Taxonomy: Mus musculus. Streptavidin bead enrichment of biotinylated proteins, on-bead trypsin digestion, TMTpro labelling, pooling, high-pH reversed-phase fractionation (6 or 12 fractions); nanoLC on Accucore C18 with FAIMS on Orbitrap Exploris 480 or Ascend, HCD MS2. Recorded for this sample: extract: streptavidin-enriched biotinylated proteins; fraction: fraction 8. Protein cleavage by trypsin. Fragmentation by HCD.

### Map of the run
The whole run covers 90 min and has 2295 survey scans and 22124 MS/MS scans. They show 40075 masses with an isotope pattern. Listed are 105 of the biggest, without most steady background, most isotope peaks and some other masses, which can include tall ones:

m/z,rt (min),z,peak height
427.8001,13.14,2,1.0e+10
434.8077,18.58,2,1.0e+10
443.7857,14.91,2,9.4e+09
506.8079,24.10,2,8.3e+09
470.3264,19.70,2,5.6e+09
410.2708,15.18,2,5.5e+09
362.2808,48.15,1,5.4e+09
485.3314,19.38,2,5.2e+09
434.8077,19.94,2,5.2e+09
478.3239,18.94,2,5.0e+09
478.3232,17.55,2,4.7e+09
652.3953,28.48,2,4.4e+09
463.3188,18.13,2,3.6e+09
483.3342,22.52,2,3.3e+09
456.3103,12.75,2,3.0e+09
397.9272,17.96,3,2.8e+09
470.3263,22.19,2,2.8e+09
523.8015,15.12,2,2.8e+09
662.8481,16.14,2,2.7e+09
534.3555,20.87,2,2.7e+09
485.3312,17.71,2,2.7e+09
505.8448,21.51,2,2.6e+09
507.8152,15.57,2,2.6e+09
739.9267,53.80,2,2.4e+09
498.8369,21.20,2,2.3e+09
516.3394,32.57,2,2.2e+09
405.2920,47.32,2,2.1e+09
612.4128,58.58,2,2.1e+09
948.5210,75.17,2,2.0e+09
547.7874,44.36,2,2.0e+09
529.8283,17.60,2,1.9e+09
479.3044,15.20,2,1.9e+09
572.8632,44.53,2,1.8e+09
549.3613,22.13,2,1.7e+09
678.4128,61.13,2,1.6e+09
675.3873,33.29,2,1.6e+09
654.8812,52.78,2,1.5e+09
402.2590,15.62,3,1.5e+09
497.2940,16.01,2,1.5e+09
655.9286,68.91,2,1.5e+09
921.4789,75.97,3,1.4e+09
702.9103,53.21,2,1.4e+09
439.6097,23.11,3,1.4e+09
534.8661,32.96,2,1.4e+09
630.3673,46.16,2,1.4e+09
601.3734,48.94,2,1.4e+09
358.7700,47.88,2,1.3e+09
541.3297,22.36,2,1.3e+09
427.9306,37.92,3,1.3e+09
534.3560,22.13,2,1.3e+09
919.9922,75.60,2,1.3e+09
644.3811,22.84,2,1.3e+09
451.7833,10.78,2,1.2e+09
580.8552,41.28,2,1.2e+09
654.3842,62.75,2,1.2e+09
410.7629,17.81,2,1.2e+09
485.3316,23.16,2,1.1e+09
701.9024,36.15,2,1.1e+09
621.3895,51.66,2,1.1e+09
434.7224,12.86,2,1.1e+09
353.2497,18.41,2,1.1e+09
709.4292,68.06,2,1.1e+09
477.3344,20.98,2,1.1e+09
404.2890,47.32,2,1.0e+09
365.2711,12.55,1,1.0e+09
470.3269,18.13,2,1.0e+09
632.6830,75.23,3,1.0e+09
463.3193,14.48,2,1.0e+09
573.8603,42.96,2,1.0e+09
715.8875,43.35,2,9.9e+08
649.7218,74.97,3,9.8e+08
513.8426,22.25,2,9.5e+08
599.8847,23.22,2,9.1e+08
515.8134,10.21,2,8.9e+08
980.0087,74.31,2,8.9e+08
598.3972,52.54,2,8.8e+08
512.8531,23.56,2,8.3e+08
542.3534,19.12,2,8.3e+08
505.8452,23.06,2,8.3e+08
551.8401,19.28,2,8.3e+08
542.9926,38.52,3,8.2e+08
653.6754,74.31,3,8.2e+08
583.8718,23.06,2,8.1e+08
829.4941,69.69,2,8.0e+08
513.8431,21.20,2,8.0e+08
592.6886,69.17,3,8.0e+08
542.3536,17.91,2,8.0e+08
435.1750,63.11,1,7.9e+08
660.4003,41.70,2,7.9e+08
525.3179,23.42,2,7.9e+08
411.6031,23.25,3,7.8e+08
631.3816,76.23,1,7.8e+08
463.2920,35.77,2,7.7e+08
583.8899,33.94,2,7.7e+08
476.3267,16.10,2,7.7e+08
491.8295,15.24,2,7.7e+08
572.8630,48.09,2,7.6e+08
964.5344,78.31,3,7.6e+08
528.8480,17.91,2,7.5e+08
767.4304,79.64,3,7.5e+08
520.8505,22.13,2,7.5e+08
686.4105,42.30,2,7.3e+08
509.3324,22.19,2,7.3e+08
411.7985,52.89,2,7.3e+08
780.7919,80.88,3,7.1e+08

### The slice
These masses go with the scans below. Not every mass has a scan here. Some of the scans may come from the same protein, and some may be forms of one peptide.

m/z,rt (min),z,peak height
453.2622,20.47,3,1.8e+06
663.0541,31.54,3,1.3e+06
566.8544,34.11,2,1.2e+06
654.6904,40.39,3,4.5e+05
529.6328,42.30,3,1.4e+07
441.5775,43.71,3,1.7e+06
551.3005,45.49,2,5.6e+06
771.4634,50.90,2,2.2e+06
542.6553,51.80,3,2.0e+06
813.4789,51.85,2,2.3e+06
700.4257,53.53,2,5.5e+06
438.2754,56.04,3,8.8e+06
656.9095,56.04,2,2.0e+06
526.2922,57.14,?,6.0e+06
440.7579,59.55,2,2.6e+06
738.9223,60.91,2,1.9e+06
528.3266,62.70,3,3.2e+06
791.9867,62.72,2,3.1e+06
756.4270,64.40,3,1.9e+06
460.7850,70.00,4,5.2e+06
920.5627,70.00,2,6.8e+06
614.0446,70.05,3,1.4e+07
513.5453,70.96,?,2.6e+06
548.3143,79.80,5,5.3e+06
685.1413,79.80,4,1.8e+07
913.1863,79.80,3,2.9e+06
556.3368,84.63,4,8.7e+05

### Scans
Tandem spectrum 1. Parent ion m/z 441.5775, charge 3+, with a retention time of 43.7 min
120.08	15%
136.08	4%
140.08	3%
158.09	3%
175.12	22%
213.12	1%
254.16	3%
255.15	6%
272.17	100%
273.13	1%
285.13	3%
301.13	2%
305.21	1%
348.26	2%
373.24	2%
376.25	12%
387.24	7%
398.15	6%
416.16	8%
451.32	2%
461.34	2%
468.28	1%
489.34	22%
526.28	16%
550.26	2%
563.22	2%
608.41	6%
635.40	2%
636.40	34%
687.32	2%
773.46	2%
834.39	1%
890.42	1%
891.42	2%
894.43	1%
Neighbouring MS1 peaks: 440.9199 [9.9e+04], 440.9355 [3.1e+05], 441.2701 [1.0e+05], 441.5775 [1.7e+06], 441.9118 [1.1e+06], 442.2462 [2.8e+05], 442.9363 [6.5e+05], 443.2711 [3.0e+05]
Top hit: [+304.2071]-ALFHYDPR
Chance of being right: 99%
Ion assignments:
* 120.08 = imm(F)
* 136.08 = imm(Y)
* 158.09 = y1-NH3
* 175.12 = y1
* 254.16 = y2-H2O
* 255.15 = y2-NH3
* 272.17 = y2
* 273.13 = HY-CO internal
* 285.13 = FH internal
* 301.13 = HY internal
* 305.21 = tag ion
* 348.26 = a1
* 376.25 = b1
* 387.24 = b4^2
* 416.16 = HYD internal
* 461.34 = a2
* 489.34 = b2
* 526.28 = b6^2
* 550.26 = y4
* 563.22 = FHYD internal
* 608.41 = a3
* 636.40 = b3
* 687.32 = y5
* 773.46 = b4
* 834.39 = y6

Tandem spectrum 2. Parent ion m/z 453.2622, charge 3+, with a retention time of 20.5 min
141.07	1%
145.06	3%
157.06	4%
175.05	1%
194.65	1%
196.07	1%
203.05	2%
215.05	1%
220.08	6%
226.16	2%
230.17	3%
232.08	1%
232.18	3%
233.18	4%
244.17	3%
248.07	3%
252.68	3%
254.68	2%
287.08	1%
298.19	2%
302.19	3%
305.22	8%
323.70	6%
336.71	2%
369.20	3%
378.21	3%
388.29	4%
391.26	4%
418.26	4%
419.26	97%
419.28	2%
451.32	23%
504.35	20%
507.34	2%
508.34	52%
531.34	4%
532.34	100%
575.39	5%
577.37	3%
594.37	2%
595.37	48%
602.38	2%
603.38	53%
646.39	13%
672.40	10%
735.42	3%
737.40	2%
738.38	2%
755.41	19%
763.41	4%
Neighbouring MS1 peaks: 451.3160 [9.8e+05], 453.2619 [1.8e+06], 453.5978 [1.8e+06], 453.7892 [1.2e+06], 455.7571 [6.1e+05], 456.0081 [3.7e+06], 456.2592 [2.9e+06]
Top hit: [+304.2071]-NIAC[+57.0215]SGK[+304.2071]
Chance of being right: 99%
Ion assignments:
* 145.06 = SG internal
* 220.08 = C[+57.0215]S-CO internal
* 226.16 = y1^2
* 232.08 = AC[+57.0215] internal
* 248.07 = C[+57.0215]S internal
* 254.68 = y2^2
* 298.19 = y3^2
* 305.22 = tag ion
* 369.20 = y4-H2O^2
* 378.21 = y4^2
* 391.26 = a1
* 419.26 = b1
* 451.32 = y1
* 504.35 = a2
* 508.34 = y2
* 532.34 = b2
* 575.39 = a3
* 577.37 = y3-H2O
* 595.37 = y3
* 603.38 = b3
* 735.42 = a4
* 737.40 = y4-H2O
* 738.38 = y4-NH3
* 755.41 = y4
* 763.41 = b4

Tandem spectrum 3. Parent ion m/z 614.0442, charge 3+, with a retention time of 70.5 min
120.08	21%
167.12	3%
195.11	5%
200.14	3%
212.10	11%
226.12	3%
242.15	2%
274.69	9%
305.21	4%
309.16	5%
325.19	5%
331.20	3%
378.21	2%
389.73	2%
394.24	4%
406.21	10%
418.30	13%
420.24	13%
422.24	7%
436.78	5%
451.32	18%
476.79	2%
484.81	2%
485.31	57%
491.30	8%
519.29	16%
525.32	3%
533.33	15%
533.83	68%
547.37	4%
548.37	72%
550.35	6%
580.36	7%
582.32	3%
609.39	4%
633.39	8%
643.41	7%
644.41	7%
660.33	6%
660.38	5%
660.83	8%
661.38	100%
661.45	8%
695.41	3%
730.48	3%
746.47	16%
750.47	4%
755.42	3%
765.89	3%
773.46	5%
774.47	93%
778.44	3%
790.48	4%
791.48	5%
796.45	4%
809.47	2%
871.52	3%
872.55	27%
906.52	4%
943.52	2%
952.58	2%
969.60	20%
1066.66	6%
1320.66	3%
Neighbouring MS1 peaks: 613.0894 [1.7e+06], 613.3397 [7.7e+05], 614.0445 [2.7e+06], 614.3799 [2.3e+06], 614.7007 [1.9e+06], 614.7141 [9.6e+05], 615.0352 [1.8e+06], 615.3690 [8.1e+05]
Top hit: [+304.2071]-DLQIPPPNLPK[+304.2071]
Chance of being right: 99%
Ion assignments:
* 167.12 = PP-CO internal
* 195.11 = PP internal
* 212.10 = PN internal
* 242.15 = LQ internal
* 274.69 = y2^2
* 305.21 = tag ion
* 309.16 = PPN internal
* 325.19 = PNL internal
* 406.21 = PPPN internal
* 420.24 = b1
* 422.24 = PPNL internal
* 436.78 = y5^2
* 451.32 = y1
* 476.79 = y6-NH3^2
* 485.31 = y6^2
* 519.29 = PPPNL internal
* 525.32 = y7-NH3^2
* 533.33 = b2
* 533.83 = y7^2
* 548.37 = y2
* 633.39 = a3
* 661.38 = b3
* 661.45 = y3
* 746.47 = a4
* 774.47 = b4
* 871.52 = b5
* 872.55 = y5
* 952.58 = y6-NH3
* 969.60 = y6
* 1066.66 = y7

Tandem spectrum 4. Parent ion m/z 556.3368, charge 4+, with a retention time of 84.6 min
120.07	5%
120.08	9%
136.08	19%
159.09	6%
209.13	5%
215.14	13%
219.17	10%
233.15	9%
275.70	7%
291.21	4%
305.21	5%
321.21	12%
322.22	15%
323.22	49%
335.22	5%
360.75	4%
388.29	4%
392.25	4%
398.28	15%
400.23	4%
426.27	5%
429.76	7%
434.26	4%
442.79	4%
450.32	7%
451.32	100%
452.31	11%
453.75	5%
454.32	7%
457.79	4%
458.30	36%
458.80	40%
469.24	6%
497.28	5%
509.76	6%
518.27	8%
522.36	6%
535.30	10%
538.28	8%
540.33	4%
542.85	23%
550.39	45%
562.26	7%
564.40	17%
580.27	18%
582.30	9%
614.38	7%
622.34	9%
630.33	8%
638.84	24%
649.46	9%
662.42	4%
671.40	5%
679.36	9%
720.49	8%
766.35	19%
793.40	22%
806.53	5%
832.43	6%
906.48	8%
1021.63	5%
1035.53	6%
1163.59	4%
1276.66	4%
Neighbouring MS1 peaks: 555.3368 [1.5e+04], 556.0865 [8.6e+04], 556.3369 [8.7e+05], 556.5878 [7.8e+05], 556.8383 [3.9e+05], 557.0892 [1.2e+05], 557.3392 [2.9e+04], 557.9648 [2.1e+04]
Top hit: [+304.2071]-ETSGNLEQLLLAVVK[+304.2071]
Chance of being right: 99%
Ion assignments:
* 275.70 = y2^2
* 305.21 = tag ion
* 360.75 = y4^2
* 434.26 = b1
* 451.32 = y1
* 535.30 = b2
* 550.39 = y2
* 622.34 = b3
* 649.46 = y3
* 679.36 = b4
* 720.49 = y4
* 793.40 = b5
* 906.48 = b6
* 1035.53 = b7
* 1163.59 = b8
* 1276.66 = b9

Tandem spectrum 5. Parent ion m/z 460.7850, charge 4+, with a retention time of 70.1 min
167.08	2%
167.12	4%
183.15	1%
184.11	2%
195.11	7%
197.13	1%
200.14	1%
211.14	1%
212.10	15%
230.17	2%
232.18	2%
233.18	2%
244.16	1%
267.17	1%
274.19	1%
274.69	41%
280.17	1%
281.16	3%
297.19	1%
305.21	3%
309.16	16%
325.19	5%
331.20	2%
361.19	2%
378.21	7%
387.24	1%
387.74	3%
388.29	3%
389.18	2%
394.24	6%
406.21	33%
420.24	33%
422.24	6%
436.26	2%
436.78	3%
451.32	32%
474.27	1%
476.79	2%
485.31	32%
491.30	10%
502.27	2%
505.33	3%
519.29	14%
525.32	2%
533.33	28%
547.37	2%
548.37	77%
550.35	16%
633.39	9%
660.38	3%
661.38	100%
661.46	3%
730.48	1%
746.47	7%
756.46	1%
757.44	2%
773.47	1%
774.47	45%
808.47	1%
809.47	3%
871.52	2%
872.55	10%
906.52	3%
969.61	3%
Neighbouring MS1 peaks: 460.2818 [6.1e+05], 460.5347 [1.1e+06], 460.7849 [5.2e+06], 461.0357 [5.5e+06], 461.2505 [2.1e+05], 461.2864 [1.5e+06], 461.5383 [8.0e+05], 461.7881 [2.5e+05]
The same neutral mass as scan 3, at another charge and at about the same time. Shared peaks include scan 3's y1, y2, y2^2, y3, y5, y5^2, y6 and y6^2.
Top hit: [+304.2071]-DLQIPPPNLPK[+304.2071]
Chance of being right: 99%
Ion assignments:
* 167.12 = PP-CO internal
* 183.15 = IP-CO internal
* 184.11 = PN-CO internal
* 195.11 = PP internal
* 211.14 = IP internal
* 212.10 = PN internal
* 274.69 = y2^2
* 305.21 = tag ion
* 309.16 = PPN internal
* 325.19 = PNL internal
* 406.21 = PPPN internal
* 420.24 = b1
* 422.24 = PPNL internal
* 436.78 = y5^2
* 451.32 = y1
* 476.79 = y6-NH3^2
* 485.31 = y6^2
* 505.33 = a2
* 519.29 = PPPNL internal
* 525.32 = y7-NH3^2
* 533.33 = b2
* 548.37 = y2
* 633.39 = a3
* 661.38 = b3
* 661.46 = y3
* 746.47 = a4
* 756.46 = b4-H2O
* 757.44 = b4-NH3
* 774.47 = b4
* 871.52 = b5
* 872.55 = y5
* 969.61 = y6

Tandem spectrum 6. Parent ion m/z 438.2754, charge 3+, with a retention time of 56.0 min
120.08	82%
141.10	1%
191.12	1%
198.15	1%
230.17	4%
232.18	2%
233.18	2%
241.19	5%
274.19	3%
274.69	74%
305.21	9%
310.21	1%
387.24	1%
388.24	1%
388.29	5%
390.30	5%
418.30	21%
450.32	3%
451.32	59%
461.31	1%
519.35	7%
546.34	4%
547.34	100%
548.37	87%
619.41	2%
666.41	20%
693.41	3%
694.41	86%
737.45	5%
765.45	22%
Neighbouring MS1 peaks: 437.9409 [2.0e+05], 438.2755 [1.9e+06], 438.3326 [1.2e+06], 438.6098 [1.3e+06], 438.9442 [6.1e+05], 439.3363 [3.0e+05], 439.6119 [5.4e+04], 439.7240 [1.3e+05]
Top hit: [+304.2071]-LSTSAPK[+304.2071] as its M+1 isotope
Chance of being right: 90%
Ion assignments:
* 274.69 = y2^2
* 305.21 = tag ion
* 310.21 = y3^2
* 390.30 = a1
* 418.30 = b1
* 451.32 = y1
* 548.37 = y2
* 619.41 = y3
* 693.41 = b4
* 694.41 = b4 isotope

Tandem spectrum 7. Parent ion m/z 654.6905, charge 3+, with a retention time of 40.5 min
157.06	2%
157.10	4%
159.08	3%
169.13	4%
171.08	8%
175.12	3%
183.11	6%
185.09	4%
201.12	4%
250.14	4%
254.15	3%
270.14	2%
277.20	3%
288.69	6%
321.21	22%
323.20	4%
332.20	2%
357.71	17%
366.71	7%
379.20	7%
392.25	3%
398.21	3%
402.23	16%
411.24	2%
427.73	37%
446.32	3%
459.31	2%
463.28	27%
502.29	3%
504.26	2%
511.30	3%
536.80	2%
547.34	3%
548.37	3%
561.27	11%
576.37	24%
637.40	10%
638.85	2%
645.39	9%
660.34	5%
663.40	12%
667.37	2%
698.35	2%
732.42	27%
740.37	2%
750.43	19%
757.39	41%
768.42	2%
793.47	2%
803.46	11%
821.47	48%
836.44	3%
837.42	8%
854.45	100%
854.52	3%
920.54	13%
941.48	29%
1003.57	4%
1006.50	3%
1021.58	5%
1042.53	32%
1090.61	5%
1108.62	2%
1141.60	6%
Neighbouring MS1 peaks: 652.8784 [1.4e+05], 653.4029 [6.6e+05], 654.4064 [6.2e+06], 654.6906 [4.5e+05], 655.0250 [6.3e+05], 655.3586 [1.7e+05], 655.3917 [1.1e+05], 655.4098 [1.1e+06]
Top hit: [+304.2071]-SAISSAVTSPPVGNQSR
Chance of being right: 99%
Ion assignments:
* 157.10 = VG internal
* 159.08 = SA internal
* 175.12 = y1
* 183.11 = IS-H2O internal
* 185.09 = SP internal
* 201.12 = IS internal
* 254.15 = PVG internal
* 379.20 = y7^2
* 392.25 = b1
* 427.73 = y8^2
* 463.28 = b2
* 504.26 = y4
* 548.37 = a3
* 561.27 = y5
* 576.37 = b3
* 645.39 = b4-H2O
* 660.34 = y6
* 663.40 = b4
* 732.42 = b5-H2O
* 740.37 = y7-NH3
* 750.43 = b5
* 757.39 = y7
* 793.47 = a6
* 803.46 = b6-H2O
* 821.47 = b6
* 836.44 = y8-H2O
* 837.42 = y8-NH3
* 854.45 = y8
* 920.54 = b7
* 941.48 = y9
* 1003.57 = b8-H2O
* 1021.58 = b8
* 1042.53 = y10
* 1090.61 = b9-H2O
* 1108.62 = b9
* 1141.60 = y11

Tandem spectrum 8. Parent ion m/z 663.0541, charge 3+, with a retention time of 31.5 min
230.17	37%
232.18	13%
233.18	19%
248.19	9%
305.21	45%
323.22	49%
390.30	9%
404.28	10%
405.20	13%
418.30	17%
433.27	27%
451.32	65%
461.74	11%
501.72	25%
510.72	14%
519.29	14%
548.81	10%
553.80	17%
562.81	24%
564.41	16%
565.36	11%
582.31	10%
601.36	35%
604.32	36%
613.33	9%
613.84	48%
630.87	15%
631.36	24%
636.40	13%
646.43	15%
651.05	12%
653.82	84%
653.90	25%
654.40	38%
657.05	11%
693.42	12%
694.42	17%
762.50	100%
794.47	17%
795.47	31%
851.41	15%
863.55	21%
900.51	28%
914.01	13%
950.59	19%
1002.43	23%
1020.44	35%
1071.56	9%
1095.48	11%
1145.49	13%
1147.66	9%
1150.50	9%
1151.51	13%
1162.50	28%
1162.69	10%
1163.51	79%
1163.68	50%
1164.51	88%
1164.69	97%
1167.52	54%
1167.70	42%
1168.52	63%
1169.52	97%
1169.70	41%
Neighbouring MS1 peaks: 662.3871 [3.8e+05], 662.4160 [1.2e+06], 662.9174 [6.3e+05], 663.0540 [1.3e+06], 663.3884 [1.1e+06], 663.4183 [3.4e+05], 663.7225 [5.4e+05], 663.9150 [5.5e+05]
Top hit: [+304.2071]-QPAPTTHSTPTIK[+304.2071]
Chance of being right: 99%
Ion assignments:
* 305.21 = tag ion
* 433.27 = b1
* 451.32 = y1
* 519.29 = b7^2
* 553.80 = b8-H2O^2
* 562.81 = b8^2
* 564.41 = y2
* 601.36 = b3
* 604.32 = b9-H2O^2
* 613.33 = b9^2
* 657.05 = parent-H2O^3
* 762.50 = y4
* 863.55 = y5
* 900.51 = b6
* 950.59 = y6

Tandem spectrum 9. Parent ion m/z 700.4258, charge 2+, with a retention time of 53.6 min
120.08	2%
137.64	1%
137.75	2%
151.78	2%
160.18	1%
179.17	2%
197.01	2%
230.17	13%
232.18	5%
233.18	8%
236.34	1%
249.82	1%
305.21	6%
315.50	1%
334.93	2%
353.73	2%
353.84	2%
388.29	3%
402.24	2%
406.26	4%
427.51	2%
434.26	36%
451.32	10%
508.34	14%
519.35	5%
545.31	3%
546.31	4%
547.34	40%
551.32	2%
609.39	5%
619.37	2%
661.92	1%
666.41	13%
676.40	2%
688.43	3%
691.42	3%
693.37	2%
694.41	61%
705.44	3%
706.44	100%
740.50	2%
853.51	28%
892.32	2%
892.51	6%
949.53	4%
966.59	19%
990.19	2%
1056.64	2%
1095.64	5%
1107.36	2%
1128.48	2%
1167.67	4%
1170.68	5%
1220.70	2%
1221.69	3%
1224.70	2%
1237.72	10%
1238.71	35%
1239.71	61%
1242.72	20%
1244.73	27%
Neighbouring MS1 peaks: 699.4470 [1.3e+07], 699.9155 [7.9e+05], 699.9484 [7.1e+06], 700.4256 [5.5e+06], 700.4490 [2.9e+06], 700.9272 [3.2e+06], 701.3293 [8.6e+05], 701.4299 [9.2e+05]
Top hit: [+304.2071]-ELFPTGK[+304.2071]
Chance of being right: 99%
Ion assignments:
* 120.08 = imm(F)
* 305.21 = tag ion
* 353.73 = y4^2
* 406.26 = a1
* 434.26 = b1
* 451.32 = y1
* 508.34 = y2
* 519.35 = a2
* 547.34 = b2
* 609.39 = y3
* 666.41 = a3
* 676.40 = b3-H2O
* 688.43 = y4-H2O
* 691.42 = parent-H2O^2
* 694.41 = b3
* 706.44 = y4
* 853.51 = y5
* 892.51 = b5
* 949.53 = b6
* 966.59 = y6

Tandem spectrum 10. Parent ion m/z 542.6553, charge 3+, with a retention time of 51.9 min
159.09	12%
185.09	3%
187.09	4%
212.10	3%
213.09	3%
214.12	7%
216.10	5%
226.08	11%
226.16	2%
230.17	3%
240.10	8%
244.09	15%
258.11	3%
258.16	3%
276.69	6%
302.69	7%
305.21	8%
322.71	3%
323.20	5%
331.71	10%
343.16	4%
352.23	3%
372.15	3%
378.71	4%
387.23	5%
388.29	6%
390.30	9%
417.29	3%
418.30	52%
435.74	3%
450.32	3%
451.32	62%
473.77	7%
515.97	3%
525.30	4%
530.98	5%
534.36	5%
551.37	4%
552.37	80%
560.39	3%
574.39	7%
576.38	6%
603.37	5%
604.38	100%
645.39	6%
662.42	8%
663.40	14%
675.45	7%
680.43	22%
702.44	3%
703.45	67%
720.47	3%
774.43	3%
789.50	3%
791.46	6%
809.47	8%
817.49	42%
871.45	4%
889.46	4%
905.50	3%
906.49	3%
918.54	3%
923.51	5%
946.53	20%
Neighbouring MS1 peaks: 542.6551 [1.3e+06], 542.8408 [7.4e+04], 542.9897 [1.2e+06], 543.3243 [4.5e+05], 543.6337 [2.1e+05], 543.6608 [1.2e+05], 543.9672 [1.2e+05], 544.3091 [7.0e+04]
Top hit: [+304.2071]-IWVNEQTK[+304.2071]
Chance of being right: 99%
Ion assignments:
* 159.09 = imm(W)
* 214.12 = VN internal
* 216.10 = NE-CO internal
* 226.08 = NE-H2O internal
* 226.16 = y1^2
* 240.10 = EQ-H2O internal
* 244.09 = NE internal
* 258.11 = EQ internal
* 276.69 = y2^2
* 305.21 = tag ion
* 331.71 = y3-H2O^2
* 343.16 = VNE internal
* 372.15 = NEQ internal
* 390.30 = a1
* 418.30 = b1
* 451.32 = y1
* 534.36 = y2-H2O
* 552.37 = y2
* 576.38 = a2
* 604.38 = b2
* 662.42 = y3-H2O
* 663.40 = y3-NH3
* 675.45 = a3
* 680.43 = y3
* 703.45 = b3
* 789.50 = a4
* 791.46 = y4-H2O
* 809.47 = y4
* 817.49 = b4
* 905.50 = y5-H2O
* 906.49 = y5-NH3
* 918.54 = a5
* 923.51 = y5
* 946.53 = b5

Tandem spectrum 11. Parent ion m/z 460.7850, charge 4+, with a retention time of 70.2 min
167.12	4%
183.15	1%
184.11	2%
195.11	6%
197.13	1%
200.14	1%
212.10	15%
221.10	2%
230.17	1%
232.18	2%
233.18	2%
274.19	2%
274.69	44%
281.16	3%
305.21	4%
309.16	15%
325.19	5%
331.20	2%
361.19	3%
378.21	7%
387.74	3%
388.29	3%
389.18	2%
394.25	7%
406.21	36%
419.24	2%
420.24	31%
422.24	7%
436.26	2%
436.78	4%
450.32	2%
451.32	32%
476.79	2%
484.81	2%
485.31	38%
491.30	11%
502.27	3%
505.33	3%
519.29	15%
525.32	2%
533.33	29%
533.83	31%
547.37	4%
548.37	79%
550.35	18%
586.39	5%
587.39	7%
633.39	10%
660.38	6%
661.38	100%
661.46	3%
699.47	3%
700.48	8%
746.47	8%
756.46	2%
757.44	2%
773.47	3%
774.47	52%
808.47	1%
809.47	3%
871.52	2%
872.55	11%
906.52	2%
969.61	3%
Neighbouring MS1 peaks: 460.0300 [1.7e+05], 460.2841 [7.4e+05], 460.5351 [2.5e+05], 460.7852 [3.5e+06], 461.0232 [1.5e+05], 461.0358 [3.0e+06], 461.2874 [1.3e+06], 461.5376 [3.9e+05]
Same precursor as scan 5 and at about the same time. Recurring here: scan 5's y1, y2, y2^2, y3, y5, y5^2, y6 and y6^2.
Top hit: [+304.2071]-DLQIPPPNLPK[+304.2071]
Chance of being right: 99%
Ion assignments:
* 167.12 = PP-CO internal
* 184.11 = PN-CO internal
* 195.11 = PP internal
* 212.10 = PN internal
* 274.69 = y2^2
* 305.21 = tag ion
* 309.16 = PPN internal
* 325.19 = PNL internal
* 406.21 = PPPN internal
* 420.24 = b1
* 422.24 = PPNL internal
* 436.78 = y5^2
* 451.32 = y1
* 476.79 = y6-NH3^2
* 485.31 = y6^2
* 505.33 = a2
* 519.29 = PPPNL internal
* 525.32 = y7-NH3^2
* 533.33 = b2
* 533.83 = y7^2
* 548.37 = y2
* 633.39 = a3
* 661.38 = b3
* 661.46 = y3
* 746.47 = a4
* 756.46 = b4-H2O
* 757.44 = b4-NH3
* 774.47 = b4
* 871.52 = b5
* 872.55 = y5
* 969.61 = y6

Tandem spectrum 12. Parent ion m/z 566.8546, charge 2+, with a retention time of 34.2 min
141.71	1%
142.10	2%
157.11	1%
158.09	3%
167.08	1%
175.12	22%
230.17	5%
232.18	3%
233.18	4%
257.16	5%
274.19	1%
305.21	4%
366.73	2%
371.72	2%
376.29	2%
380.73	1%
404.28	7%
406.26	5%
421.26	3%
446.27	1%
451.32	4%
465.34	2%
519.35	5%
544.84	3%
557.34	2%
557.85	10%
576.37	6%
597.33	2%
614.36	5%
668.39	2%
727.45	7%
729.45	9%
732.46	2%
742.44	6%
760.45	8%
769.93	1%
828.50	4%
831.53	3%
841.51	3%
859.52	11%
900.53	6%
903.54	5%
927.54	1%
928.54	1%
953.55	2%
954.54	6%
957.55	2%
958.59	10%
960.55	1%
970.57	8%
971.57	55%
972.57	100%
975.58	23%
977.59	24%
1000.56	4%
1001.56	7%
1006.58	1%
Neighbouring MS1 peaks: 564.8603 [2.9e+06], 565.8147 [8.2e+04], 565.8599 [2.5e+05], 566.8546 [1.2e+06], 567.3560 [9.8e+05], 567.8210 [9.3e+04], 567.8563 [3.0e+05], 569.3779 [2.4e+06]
Top hit: [+304.2071]-TLGPSVVR
Chance of being right: 99%
Ion assignments:
* 157.11 = y1-H2O
* 158.09 = y1-NH3
* 175.12 = y1
* 257.16 = y2-NH3
* 274.19 = y2
* 305.21 = tag ion
* 406.26 = b1
* 519.35 = b2
* 557.34 = y5
* 557.85 = parent-H2O^2
* 576.37 = b3
* 597.33 = y6-NH3
* 614.36 = y6
* 727.45 = y7
* 732.46 = a5
* 742.44 = b5-H2O
* 760.45 = b5
* 831.53 = a6
* 841.51 = b6-H2O
* 859.52 = b6
* 958.59 = b7

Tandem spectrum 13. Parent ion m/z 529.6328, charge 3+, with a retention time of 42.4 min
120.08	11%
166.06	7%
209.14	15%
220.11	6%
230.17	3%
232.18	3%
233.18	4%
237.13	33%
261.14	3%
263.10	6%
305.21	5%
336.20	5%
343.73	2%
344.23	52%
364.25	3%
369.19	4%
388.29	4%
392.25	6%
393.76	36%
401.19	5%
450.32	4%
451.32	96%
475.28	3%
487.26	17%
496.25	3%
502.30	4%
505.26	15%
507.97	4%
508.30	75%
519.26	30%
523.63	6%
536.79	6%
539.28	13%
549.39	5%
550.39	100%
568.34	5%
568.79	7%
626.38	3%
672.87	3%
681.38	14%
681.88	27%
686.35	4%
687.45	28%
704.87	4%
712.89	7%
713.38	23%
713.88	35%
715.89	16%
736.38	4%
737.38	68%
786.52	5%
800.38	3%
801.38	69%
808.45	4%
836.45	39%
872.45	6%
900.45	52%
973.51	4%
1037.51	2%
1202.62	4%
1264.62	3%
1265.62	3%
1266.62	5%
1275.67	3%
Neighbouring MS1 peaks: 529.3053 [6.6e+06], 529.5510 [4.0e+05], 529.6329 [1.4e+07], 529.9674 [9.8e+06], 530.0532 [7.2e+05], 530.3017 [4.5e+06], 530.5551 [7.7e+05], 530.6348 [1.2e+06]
Top hit: [+304.2071]-SM[+15.9949]FDVHVK[+304.2071]
Chance of being right: 99%
Ion assignments:
* 120.08 = imm(F)
* 209.14 = VH-CO internal
* 237.13 = VH internal
* 263.10 = FD internal
* 305.21 = tag ion
* 336.20 = VHV internal
* 344.23 = y3^2
* 364.25 = a1
* 392.25 = b1
* 393.76 = y4^2
* 451.32 = y1
* 475.28 = b2-CH4SO
* 508.30 = parent-CH4SO^3
* 519.26 = b6^2
* 523.63 = parent-H2O^3
* 539.28 = b2
* 550.39 = y2
* 568.79 = b7^2
* 686.35 = b3
* 687.45 = y3
* 737.38 = b4-CH4SO
* 786.52 = y4
* 801.38 = b4
* 836.45 = b5-CH4SO
* 872.45 = a5
* 900.45 = b5
* 973.51 = b6-CH4SO
* 1037.51 = b6

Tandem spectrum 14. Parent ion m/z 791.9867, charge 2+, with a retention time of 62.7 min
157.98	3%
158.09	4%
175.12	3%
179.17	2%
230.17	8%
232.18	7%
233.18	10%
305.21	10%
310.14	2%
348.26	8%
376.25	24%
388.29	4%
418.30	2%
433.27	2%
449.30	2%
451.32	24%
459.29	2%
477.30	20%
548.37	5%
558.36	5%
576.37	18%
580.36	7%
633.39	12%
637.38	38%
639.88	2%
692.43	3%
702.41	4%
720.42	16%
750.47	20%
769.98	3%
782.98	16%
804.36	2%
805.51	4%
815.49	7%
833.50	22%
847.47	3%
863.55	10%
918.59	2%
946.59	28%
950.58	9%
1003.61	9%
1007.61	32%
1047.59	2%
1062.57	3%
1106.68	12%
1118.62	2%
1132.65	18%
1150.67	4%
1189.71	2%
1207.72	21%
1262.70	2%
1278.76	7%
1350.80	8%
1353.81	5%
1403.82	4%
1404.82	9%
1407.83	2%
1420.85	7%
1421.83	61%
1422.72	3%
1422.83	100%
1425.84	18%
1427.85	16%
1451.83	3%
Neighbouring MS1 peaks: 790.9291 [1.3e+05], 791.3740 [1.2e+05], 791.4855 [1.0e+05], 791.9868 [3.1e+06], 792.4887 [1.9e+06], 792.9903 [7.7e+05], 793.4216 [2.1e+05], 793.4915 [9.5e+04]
Top hit: [+304.2071]-ATVGSLLGEK[+304.2071]
Chance of being right: 99%
Ion assignments:
* 305.21 = tag ion
* 348.26 = a1
* 376.25 = b1
* 449.30 = a2
* 451.32 = y1
* 459.29 = b2-H2O
* 477.30 = b2
* 548.37 = a3
* 558.36 = b3-H2O
* 576.37 = b3
* 580.36 = y2
* 633.39 = b4
* 637.38 = y3
* 692.43 = a5
* 702.41 = b5-H2O
* 720.42 = b5
* 750.47 = y4
* 782.98 = parent-H2O^2
* 805.51 = a6
* 815.49 = b6-H2O
* 833.50 = b6
* 863.55 = y5
* 918.59 = a7
* 946.59 = b7
* 950.58 = y6
* 1003.61 = b8
* 1007.61 = y7
* 1106.68 = y8
* 1132.65 = b9
* 1189.71 = y9-H2O
* 1207.72 = y9

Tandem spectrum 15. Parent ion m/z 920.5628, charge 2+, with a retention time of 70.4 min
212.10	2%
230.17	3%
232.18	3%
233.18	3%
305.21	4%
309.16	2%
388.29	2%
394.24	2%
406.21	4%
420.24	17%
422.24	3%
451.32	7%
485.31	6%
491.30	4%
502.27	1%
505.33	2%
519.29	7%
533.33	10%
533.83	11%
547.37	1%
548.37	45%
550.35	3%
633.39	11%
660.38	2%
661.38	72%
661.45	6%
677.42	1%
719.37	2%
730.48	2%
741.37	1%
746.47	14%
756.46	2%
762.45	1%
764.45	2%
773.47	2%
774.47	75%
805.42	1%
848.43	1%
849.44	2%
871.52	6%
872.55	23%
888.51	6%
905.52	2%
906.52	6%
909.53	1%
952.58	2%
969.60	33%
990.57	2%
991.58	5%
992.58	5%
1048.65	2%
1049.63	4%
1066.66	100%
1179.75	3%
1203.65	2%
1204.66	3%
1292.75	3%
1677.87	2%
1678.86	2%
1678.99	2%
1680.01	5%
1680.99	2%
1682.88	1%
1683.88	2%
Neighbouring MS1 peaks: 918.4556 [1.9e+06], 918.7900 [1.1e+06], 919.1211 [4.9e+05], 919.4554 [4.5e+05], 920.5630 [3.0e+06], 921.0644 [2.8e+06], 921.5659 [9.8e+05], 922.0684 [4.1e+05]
Same neutral mass as scan 5, in a different charge state and at about the same time. Shared peaks include scan 5's b4, b5, y1, y2, y3, y5, y6 and y6^2.
Top hit: [+304.2071]-DLQIPPPNLPK[+304.2071]
Chance of being right: 99%
Ion assignments:
* 212.10 = PN internal
* 305.21 = tag ion
* 309.16 = PPN internal
* 406.21 = PPPN internal
* 420.24 = b1
* 422.24 = PPNL internal
* 451.32 = y1
* 485.31 = y6^2
* 505.33 = a2
* 519.29 = PPPNL internal
* 533.33 = b2
* 533.83 = y7^2
* 548.37 = y2
* 633.39 = a3
* 661.38 = b3
* 661.45 = y3
* 746.47 = a4
* 756.46 = b4-H2O
* 774.47 = b4
* 871.52 = b5
* 872.55 = y5
* 952.58 = y6-NH3
* 969.60 = y6
* 1049.63 = y7-NH3
* 1066.66 = y7
* 1292.75 = b9

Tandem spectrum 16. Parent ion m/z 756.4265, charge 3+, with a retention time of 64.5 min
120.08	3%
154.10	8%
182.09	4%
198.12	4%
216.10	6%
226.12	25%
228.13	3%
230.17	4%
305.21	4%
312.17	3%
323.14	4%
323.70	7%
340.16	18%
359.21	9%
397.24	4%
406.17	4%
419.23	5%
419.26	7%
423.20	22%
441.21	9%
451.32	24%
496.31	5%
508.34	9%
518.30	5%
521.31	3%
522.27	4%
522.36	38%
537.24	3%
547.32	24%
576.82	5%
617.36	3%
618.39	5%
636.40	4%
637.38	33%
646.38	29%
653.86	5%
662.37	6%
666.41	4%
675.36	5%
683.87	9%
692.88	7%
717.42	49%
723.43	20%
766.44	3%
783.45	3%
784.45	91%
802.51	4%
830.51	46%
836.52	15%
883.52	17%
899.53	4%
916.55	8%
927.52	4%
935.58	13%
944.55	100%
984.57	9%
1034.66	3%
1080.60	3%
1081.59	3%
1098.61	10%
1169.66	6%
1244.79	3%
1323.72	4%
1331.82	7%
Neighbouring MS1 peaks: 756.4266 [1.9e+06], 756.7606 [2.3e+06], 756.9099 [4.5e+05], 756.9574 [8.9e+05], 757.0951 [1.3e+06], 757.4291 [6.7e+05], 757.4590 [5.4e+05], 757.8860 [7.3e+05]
Top hit: [+304.2071]-NQVALNPQNTVFDAK[+304.2071]
Chance of being right: 99%
Ion assignments:
* 120.08 = imm(F)
* 198.12 = PQ-CO internal
* 216.10 = NT internal
* 226.12 = PQ internal
* 228.13 = QV internal
* 305.21 = tag ion
* 340.16 = NPQ internal
* 419.26 = b1
* 441.21 = PQNT internal
* 451.32 = y1
* 522.36 = y2
* 547.32 = b2
* 618.39 = a3
* 637.38 = y3
* 646.38 = b3
* 653.86 = y9-NH3^2
* 662.37 = y9^2
* 717.42 = b4
* 766.44 = y4-H2O
* 784.45 = y4
* 802.51 = a5
* 830.51 = b5
* 883.52 = y5
* 916.55 = a6
* 927.52 = b6-NH3
* 944.55 = b6
* 984.57 = y6
* 1080.60 = y7-H2O
* 1081.59 = y7-NH3
* 1098.61 = y7
* 1169.66 = b8
* 1323.72 = y9

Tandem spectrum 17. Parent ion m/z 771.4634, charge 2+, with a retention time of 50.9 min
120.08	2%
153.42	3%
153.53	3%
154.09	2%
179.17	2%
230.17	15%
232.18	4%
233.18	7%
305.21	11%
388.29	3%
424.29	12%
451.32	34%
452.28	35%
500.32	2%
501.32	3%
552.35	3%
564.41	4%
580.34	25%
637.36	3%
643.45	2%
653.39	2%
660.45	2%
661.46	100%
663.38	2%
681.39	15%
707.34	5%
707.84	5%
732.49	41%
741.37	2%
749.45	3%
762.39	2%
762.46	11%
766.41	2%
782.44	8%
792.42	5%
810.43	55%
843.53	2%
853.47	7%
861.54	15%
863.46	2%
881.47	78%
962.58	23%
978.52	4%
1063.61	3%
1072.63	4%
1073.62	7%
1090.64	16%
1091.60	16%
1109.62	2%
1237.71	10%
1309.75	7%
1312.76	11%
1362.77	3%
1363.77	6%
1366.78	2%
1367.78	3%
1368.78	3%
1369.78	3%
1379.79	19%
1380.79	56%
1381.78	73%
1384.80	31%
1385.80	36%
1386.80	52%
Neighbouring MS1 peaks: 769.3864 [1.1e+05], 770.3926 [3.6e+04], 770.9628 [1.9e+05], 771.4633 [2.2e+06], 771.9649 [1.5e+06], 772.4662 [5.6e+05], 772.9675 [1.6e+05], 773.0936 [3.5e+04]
Top hit: [+304.2071]-FQTEAPLK[+304.2071]
Chance of being right: 99%
Ion assignments:
* 120.08 = imm(F)
* 305.21 = tag ion
* 424.29 = a1
* 451.32 = y1
* 452.28 = b1
* 552.35 = a2
* 564.41 = y2
* 580.34 = b2
* 643.45 = y3-H2O
* 653.39 = a3
* 661.46 = y3
* 663.38 = b3-H2O
* 681.39 = b3
* 732.49 = y4
* 762.46 = parent-H2O^2
* 782.44 = a4
* 792.42 = b4-H2O
* 810.43 = b4
* 843.53 = y5-H2O
* 853.47 = a5
* 861.54 = y5
* 863.46 = b5-H2O
* 881.47 = b5
* 962.58 = y6
* 978.52 = b6
* 1063.61 = a7
* 1072.63 = y7-H2O
* 1073.62 = y7-NH3
* 1090.64 = y7
* 1091.60 = b7

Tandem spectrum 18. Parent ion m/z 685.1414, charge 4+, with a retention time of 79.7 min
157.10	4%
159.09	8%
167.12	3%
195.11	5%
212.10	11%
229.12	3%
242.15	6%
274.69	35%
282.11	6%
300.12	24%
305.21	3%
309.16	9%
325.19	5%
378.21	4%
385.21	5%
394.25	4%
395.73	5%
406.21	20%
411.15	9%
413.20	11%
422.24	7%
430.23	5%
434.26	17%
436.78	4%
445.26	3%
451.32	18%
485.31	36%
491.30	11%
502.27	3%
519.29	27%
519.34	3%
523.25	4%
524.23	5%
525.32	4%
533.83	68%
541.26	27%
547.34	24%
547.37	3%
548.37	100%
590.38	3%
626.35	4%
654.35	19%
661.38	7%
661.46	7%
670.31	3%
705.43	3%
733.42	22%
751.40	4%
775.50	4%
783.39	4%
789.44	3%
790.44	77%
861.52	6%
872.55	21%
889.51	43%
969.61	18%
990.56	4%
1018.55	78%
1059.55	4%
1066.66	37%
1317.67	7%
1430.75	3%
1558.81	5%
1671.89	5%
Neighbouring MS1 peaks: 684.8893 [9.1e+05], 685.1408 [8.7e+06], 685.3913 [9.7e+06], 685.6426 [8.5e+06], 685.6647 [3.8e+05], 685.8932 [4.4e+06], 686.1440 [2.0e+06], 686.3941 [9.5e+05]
Against scan 15, this peptide measures about 897.43 Da heavier. The peaks in common include scan 15's y1, y2, y3, y5, y6, y6^2, y7 and y7^2. Moved by the same mass: that scan's b1 to 1317.67 (b9 here), b2 to 1430.75 (b10 here), b3 to 1558.81 (b11 here), b4 to 1671.89 (b12 here).
Top hit: [+304.2071]-EIWGVEPSDLQIPPPNLPK[+304.2071]
Chance of being right: 99%
Ion assignments:
* 157.10 = GV internal
* 159.09 = imm(W)
* 167.12 = PP-CO internal
* 195.11 = PP internal
* 212.10 = PN internal
* 229.12 = VE internal
* 242.15 = LQ internal
* 274.69 = y2^2
* 282.11 = PSD-H2O internal
* 300.12 = PSD internal
* 305.21 = tag ion
* 309.16 = PPN internal
* 325.19 = PNL internal
* 406.21 = PPPN internal
* 413.20 = VEPS internal
* 422.24 = PPNL internal
* 434.26 = b1
* 436.78 = y5^2
* 451.32 = y1
* 485.31 = y6^2
* 519.29 = PPPNL internal
* 519.34 = a2
* 525.32 = y7-NH3^2
* 533.83 = y7^2
* 541.26 = PSDLQ internal
* 547.34 = b2
* 548.37 = y2
* 590.38 = y8^2
* 654.35 = PSDLQI internal
* 661.46 = y3
* 705.43 = a3
* 733.42 = b3
* 775.50 = y4
* 790.44 = b4
* 861.52 = a5
* 872.55 = y5
* 889.51 = b5
* 969.61 = y6
* 990.56 = a6
* 1018.55 = b6
* 1066.66 = y7
* 1317.67 = b9
* 1430.75 = b10
* 1558.81 = b11
* 1671.89 = b12

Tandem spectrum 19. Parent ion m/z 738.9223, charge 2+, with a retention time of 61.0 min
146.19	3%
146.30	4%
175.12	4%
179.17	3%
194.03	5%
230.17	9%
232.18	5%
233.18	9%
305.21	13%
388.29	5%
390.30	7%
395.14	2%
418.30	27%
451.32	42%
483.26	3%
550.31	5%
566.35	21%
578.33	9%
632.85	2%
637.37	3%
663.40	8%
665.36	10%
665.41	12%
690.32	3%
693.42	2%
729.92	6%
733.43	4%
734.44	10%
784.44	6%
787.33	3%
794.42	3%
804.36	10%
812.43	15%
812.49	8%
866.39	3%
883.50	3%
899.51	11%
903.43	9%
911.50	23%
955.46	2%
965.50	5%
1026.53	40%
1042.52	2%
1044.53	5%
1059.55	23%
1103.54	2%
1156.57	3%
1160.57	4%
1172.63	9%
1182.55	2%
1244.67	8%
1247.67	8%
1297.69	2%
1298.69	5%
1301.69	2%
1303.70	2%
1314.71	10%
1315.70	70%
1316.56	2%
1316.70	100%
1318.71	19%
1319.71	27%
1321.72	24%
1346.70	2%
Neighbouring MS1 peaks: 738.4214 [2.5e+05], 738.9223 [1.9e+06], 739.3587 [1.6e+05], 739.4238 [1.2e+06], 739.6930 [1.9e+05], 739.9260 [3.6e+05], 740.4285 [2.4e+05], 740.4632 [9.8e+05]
Top hit: [+304.2071]-LC[+57.0215]SFVDK[+304.2071]
Chance of being right: 99%
Ion assignments:
* 305.21 = tag ion
* 390.30 = a1
* 395.14 = C[+57.0215]SF internal
* 418.30 = b1
* 451.32 = y1
* 566.35 = y2
* 578.33 = b2
* 637.37 = a3
* 665.36 = b3
* 665.41 = y3
* 729.92 = parent-H2O^2
* 784.44 = a4
* 794.42 = b4-H2O
* 812.43 = b4
* 812.49 = y4
* 883.50 = a5
* 899.51 = y5
* 911.50 = b5
* 1026.53 = b6
* 1042.52 = y6-NH3
* 1059.55 = y6

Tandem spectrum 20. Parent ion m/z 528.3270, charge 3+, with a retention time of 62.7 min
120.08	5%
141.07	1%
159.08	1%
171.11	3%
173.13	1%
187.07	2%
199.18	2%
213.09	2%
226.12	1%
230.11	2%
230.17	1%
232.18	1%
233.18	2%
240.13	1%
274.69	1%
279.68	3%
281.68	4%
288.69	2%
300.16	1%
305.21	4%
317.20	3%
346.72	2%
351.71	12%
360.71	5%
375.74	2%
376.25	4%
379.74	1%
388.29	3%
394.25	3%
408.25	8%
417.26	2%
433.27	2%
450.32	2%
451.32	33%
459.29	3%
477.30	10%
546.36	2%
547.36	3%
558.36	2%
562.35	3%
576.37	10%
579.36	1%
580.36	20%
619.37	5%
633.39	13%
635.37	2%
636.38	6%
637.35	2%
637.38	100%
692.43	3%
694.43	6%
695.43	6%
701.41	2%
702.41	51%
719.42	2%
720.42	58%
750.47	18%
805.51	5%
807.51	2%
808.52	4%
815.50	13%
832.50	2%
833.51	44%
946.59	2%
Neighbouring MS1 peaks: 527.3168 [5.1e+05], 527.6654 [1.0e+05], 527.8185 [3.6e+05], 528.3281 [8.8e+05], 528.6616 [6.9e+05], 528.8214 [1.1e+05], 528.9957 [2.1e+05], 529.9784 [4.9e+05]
Same neutral mass as scan 14, at another charge and at about the same time. The peaks in common include that scan's b4, b5, b6, b7, y1, y2, y3 and y4.
Top hit: [+304.2071]-ATVGSLLGEK[+304.2071]
Chance of being right: 99%
Ion assignments:
* 159.08 = GE-CO internal
* 171.11 = LG internal
* 187.07 = GE internal
* 281.68 = y2-H2O^2
* 300.16 = LGE internal
* 305.21 = tag ion
* 375.74 = y4^2
* 376.25 = b1
* 451.32 = y1
* 459.29 = b2-H2O
* 477.30 = b2
* 558.36 = b3-H2O
* 562.35 = y2-H2O
* 576.37 = b3
* 580.36 = y2
* 619.37 = y3-H2O
* 633.39 = b4
* 637.38 = y3
* 692.43 = a5
* 702.41 = b5-H2O
* 720.42 = b5
* 750.47 = y4
* 805.51 = a6
* 815.50 = b6-H2O
* 833.51 = b6
* 946.59 = b7

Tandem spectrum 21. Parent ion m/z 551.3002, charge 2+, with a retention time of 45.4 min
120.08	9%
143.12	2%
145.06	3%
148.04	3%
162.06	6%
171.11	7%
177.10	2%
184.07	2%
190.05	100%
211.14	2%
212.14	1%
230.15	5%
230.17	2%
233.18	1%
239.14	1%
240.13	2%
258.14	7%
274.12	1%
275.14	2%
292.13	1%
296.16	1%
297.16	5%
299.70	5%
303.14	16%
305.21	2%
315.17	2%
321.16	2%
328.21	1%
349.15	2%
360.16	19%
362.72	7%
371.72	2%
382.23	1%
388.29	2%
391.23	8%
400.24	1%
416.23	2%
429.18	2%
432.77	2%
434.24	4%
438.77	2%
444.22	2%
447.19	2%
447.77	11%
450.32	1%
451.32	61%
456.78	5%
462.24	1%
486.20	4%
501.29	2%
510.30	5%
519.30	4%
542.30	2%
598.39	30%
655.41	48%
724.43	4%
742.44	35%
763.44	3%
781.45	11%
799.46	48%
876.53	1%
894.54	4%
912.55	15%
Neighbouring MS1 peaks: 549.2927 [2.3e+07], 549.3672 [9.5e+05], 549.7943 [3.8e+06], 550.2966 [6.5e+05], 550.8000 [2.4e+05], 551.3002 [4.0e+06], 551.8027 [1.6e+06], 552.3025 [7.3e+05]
Top hit: [+42.0106]-M[+15.9949]LGSGFK[+304.2071]
Chance of being right: 99%
Ion assignments:
* 120.08 = imm(F)
* 143.12 = LG-CO internal
* 145.06 = GS internal
* 162.06 = a1
* 171.11 = LG internal
* 190.05 = b1
* 239.14 = b2-CH4SO
* 240.13 = LGS-H2O internal
* 258.14 = LGS internal
* 274.12 = SGF-H2O internal
* 275.14 = a2
* 292.13 = SGF internal
* 296.16 = b3-CH4SO
* 303.14 = b2
* 305.21 = tag ion
* 315.17 = LGSG internal
* 349.15 = GSGF internal
* 360.16 = b3
* 362.72 = y4-H2O^2
* 371.72 = y4^2
* 391.23 = y5-H2O^2
* 400.24 = y5^2
* 429.18 = b4-H2O
* 447.19 = b4
* 447.77 = y6-H2O^2
* 451.32 = y1
* 456.78 = y6^2
* 486.20 = b5-H2O
* 519.30 = parent-CH4SO^2
* 542.30 = parent-H2O^2
* 598.39 = y2
* 655.41 = y3
* 724.43 = y4-H2O
* 742.44 = y4
* 781.45 = y5-H2O
* 799.46 = y5
* 894.54 = y6-H2O
* 912.55 = y6

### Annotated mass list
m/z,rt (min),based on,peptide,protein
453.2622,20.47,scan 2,[+304.2071]-NIAC[+57.0215]SGK[+304.2071],Pygb
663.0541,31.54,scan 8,[+304.2071]-QPAPTTHSTPTIK[+304.2071],Heatr5b
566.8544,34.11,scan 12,[+304.2071]-TLGPSVVR,Heatr5b
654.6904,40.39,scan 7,[+304.2071]-SAISSAVTSPPVGNQSR,Atp2b4
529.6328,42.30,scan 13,[+304.2071]-SM[+15.9949]FDVHVK[+304.2071],Pygb (or a close relative)
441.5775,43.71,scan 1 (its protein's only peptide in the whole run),[+304.2071]-ALFHYDPR,Mpp3 (rests on one peptide)
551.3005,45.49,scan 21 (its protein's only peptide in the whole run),[+42.0106]-M[+15.9949]LGSGFK[+304.2071],Ist1 (rests on one peptide)
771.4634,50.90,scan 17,[+304.2071]-FQTEAPLK[+304.2071],Atp2b4
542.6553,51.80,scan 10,[+304.2071]-IWVNEQTK[+304.2071],Dpp9
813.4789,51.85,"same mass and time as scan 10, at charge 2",[+304.2071]-IWVNEQTK[+304.2071],Dpp9
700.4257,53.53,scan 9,[+304.2071]-ELFPTGK[+304.2071],Vps39
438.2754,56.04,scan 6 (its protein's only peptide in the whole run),[+304.2071]-LSTSAPK[+304.2071] as its M+1 isotope,Pnpla8 (rests on one peptide)
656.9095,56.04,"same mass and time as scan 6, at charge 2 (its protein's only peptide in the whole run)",[+304.2071]-LSTSAPK[+304.2071] as its M+1 isotope,Pnpla8 (rests on one peptide)
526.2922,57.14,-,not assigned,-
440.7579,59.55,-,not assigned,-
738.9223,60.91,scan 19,[+304.2071]-LC[+57.0215]SFVDK[+304.2071],Cdc42bpb
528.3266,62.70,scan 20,[+304.2071]-ATVGSLLGEK[+304.2071],Heatr5b
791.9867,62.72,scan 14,[+304.2071]-ATVGSLLGEK[+304.2071],Heatr5b
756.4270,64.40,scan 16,[+304.2071]-NQVALNPQNTVFDAK[+304.2071],Hspa1a (or a close relative)
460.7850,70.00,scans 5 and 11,[+304.2071]-DLQIPPPNLPK[+304.2071],Pygb
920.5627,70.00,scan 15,[+304.2071]-DLQIPPPNLPK[+304.2071],Pygb
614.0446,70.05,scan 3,[+304.2071]-DLQIPPPNLPK[+304.2071],Pygb
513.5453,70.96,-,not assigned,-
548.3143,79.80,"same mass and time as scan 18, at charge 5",[+304.2071]-EIWGVEPSDLQIPPPNLPK[+304.2071],Pygb
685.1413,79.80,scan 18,[+304.2071]-EIWGVEPSDLQIPPPNLPK[+304.2071],Pygb
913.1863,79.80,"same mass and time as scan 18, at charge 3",[+304.2071]-EIWGVEPSDLQIPPPNLPK[+304.2071],Pygb
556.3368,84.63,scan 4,[+304.2071]-ETSGNLEQLLLAVVK[+304.2071],Anxa5

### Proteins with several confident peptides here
- Scans 2, 3, 5, 11, 13, 15 and 18: 4 peptides of Glycogen phosphorylase, brain form (Pygb, Q8CI94). These scans cover residues 562-569, 805-811 and 824-842 of its 843 residues. 1 of the peptides could also come from a close relative.
- Scans 7 and 17: 2 peptides of Calcium-transporting ATPase (Atp2b4, E9Q828). These scans cover residues 1111-1118 and 1152-1168 of its 1172 residues.
- Scans 8, 12, 14 and 20: 3 peptides of HEAT repeat-containing protein 5B (Heatr5b, Q8C547). These scans cover residues 363-372, 564-571 and 2052-2064 of its 2070 residues.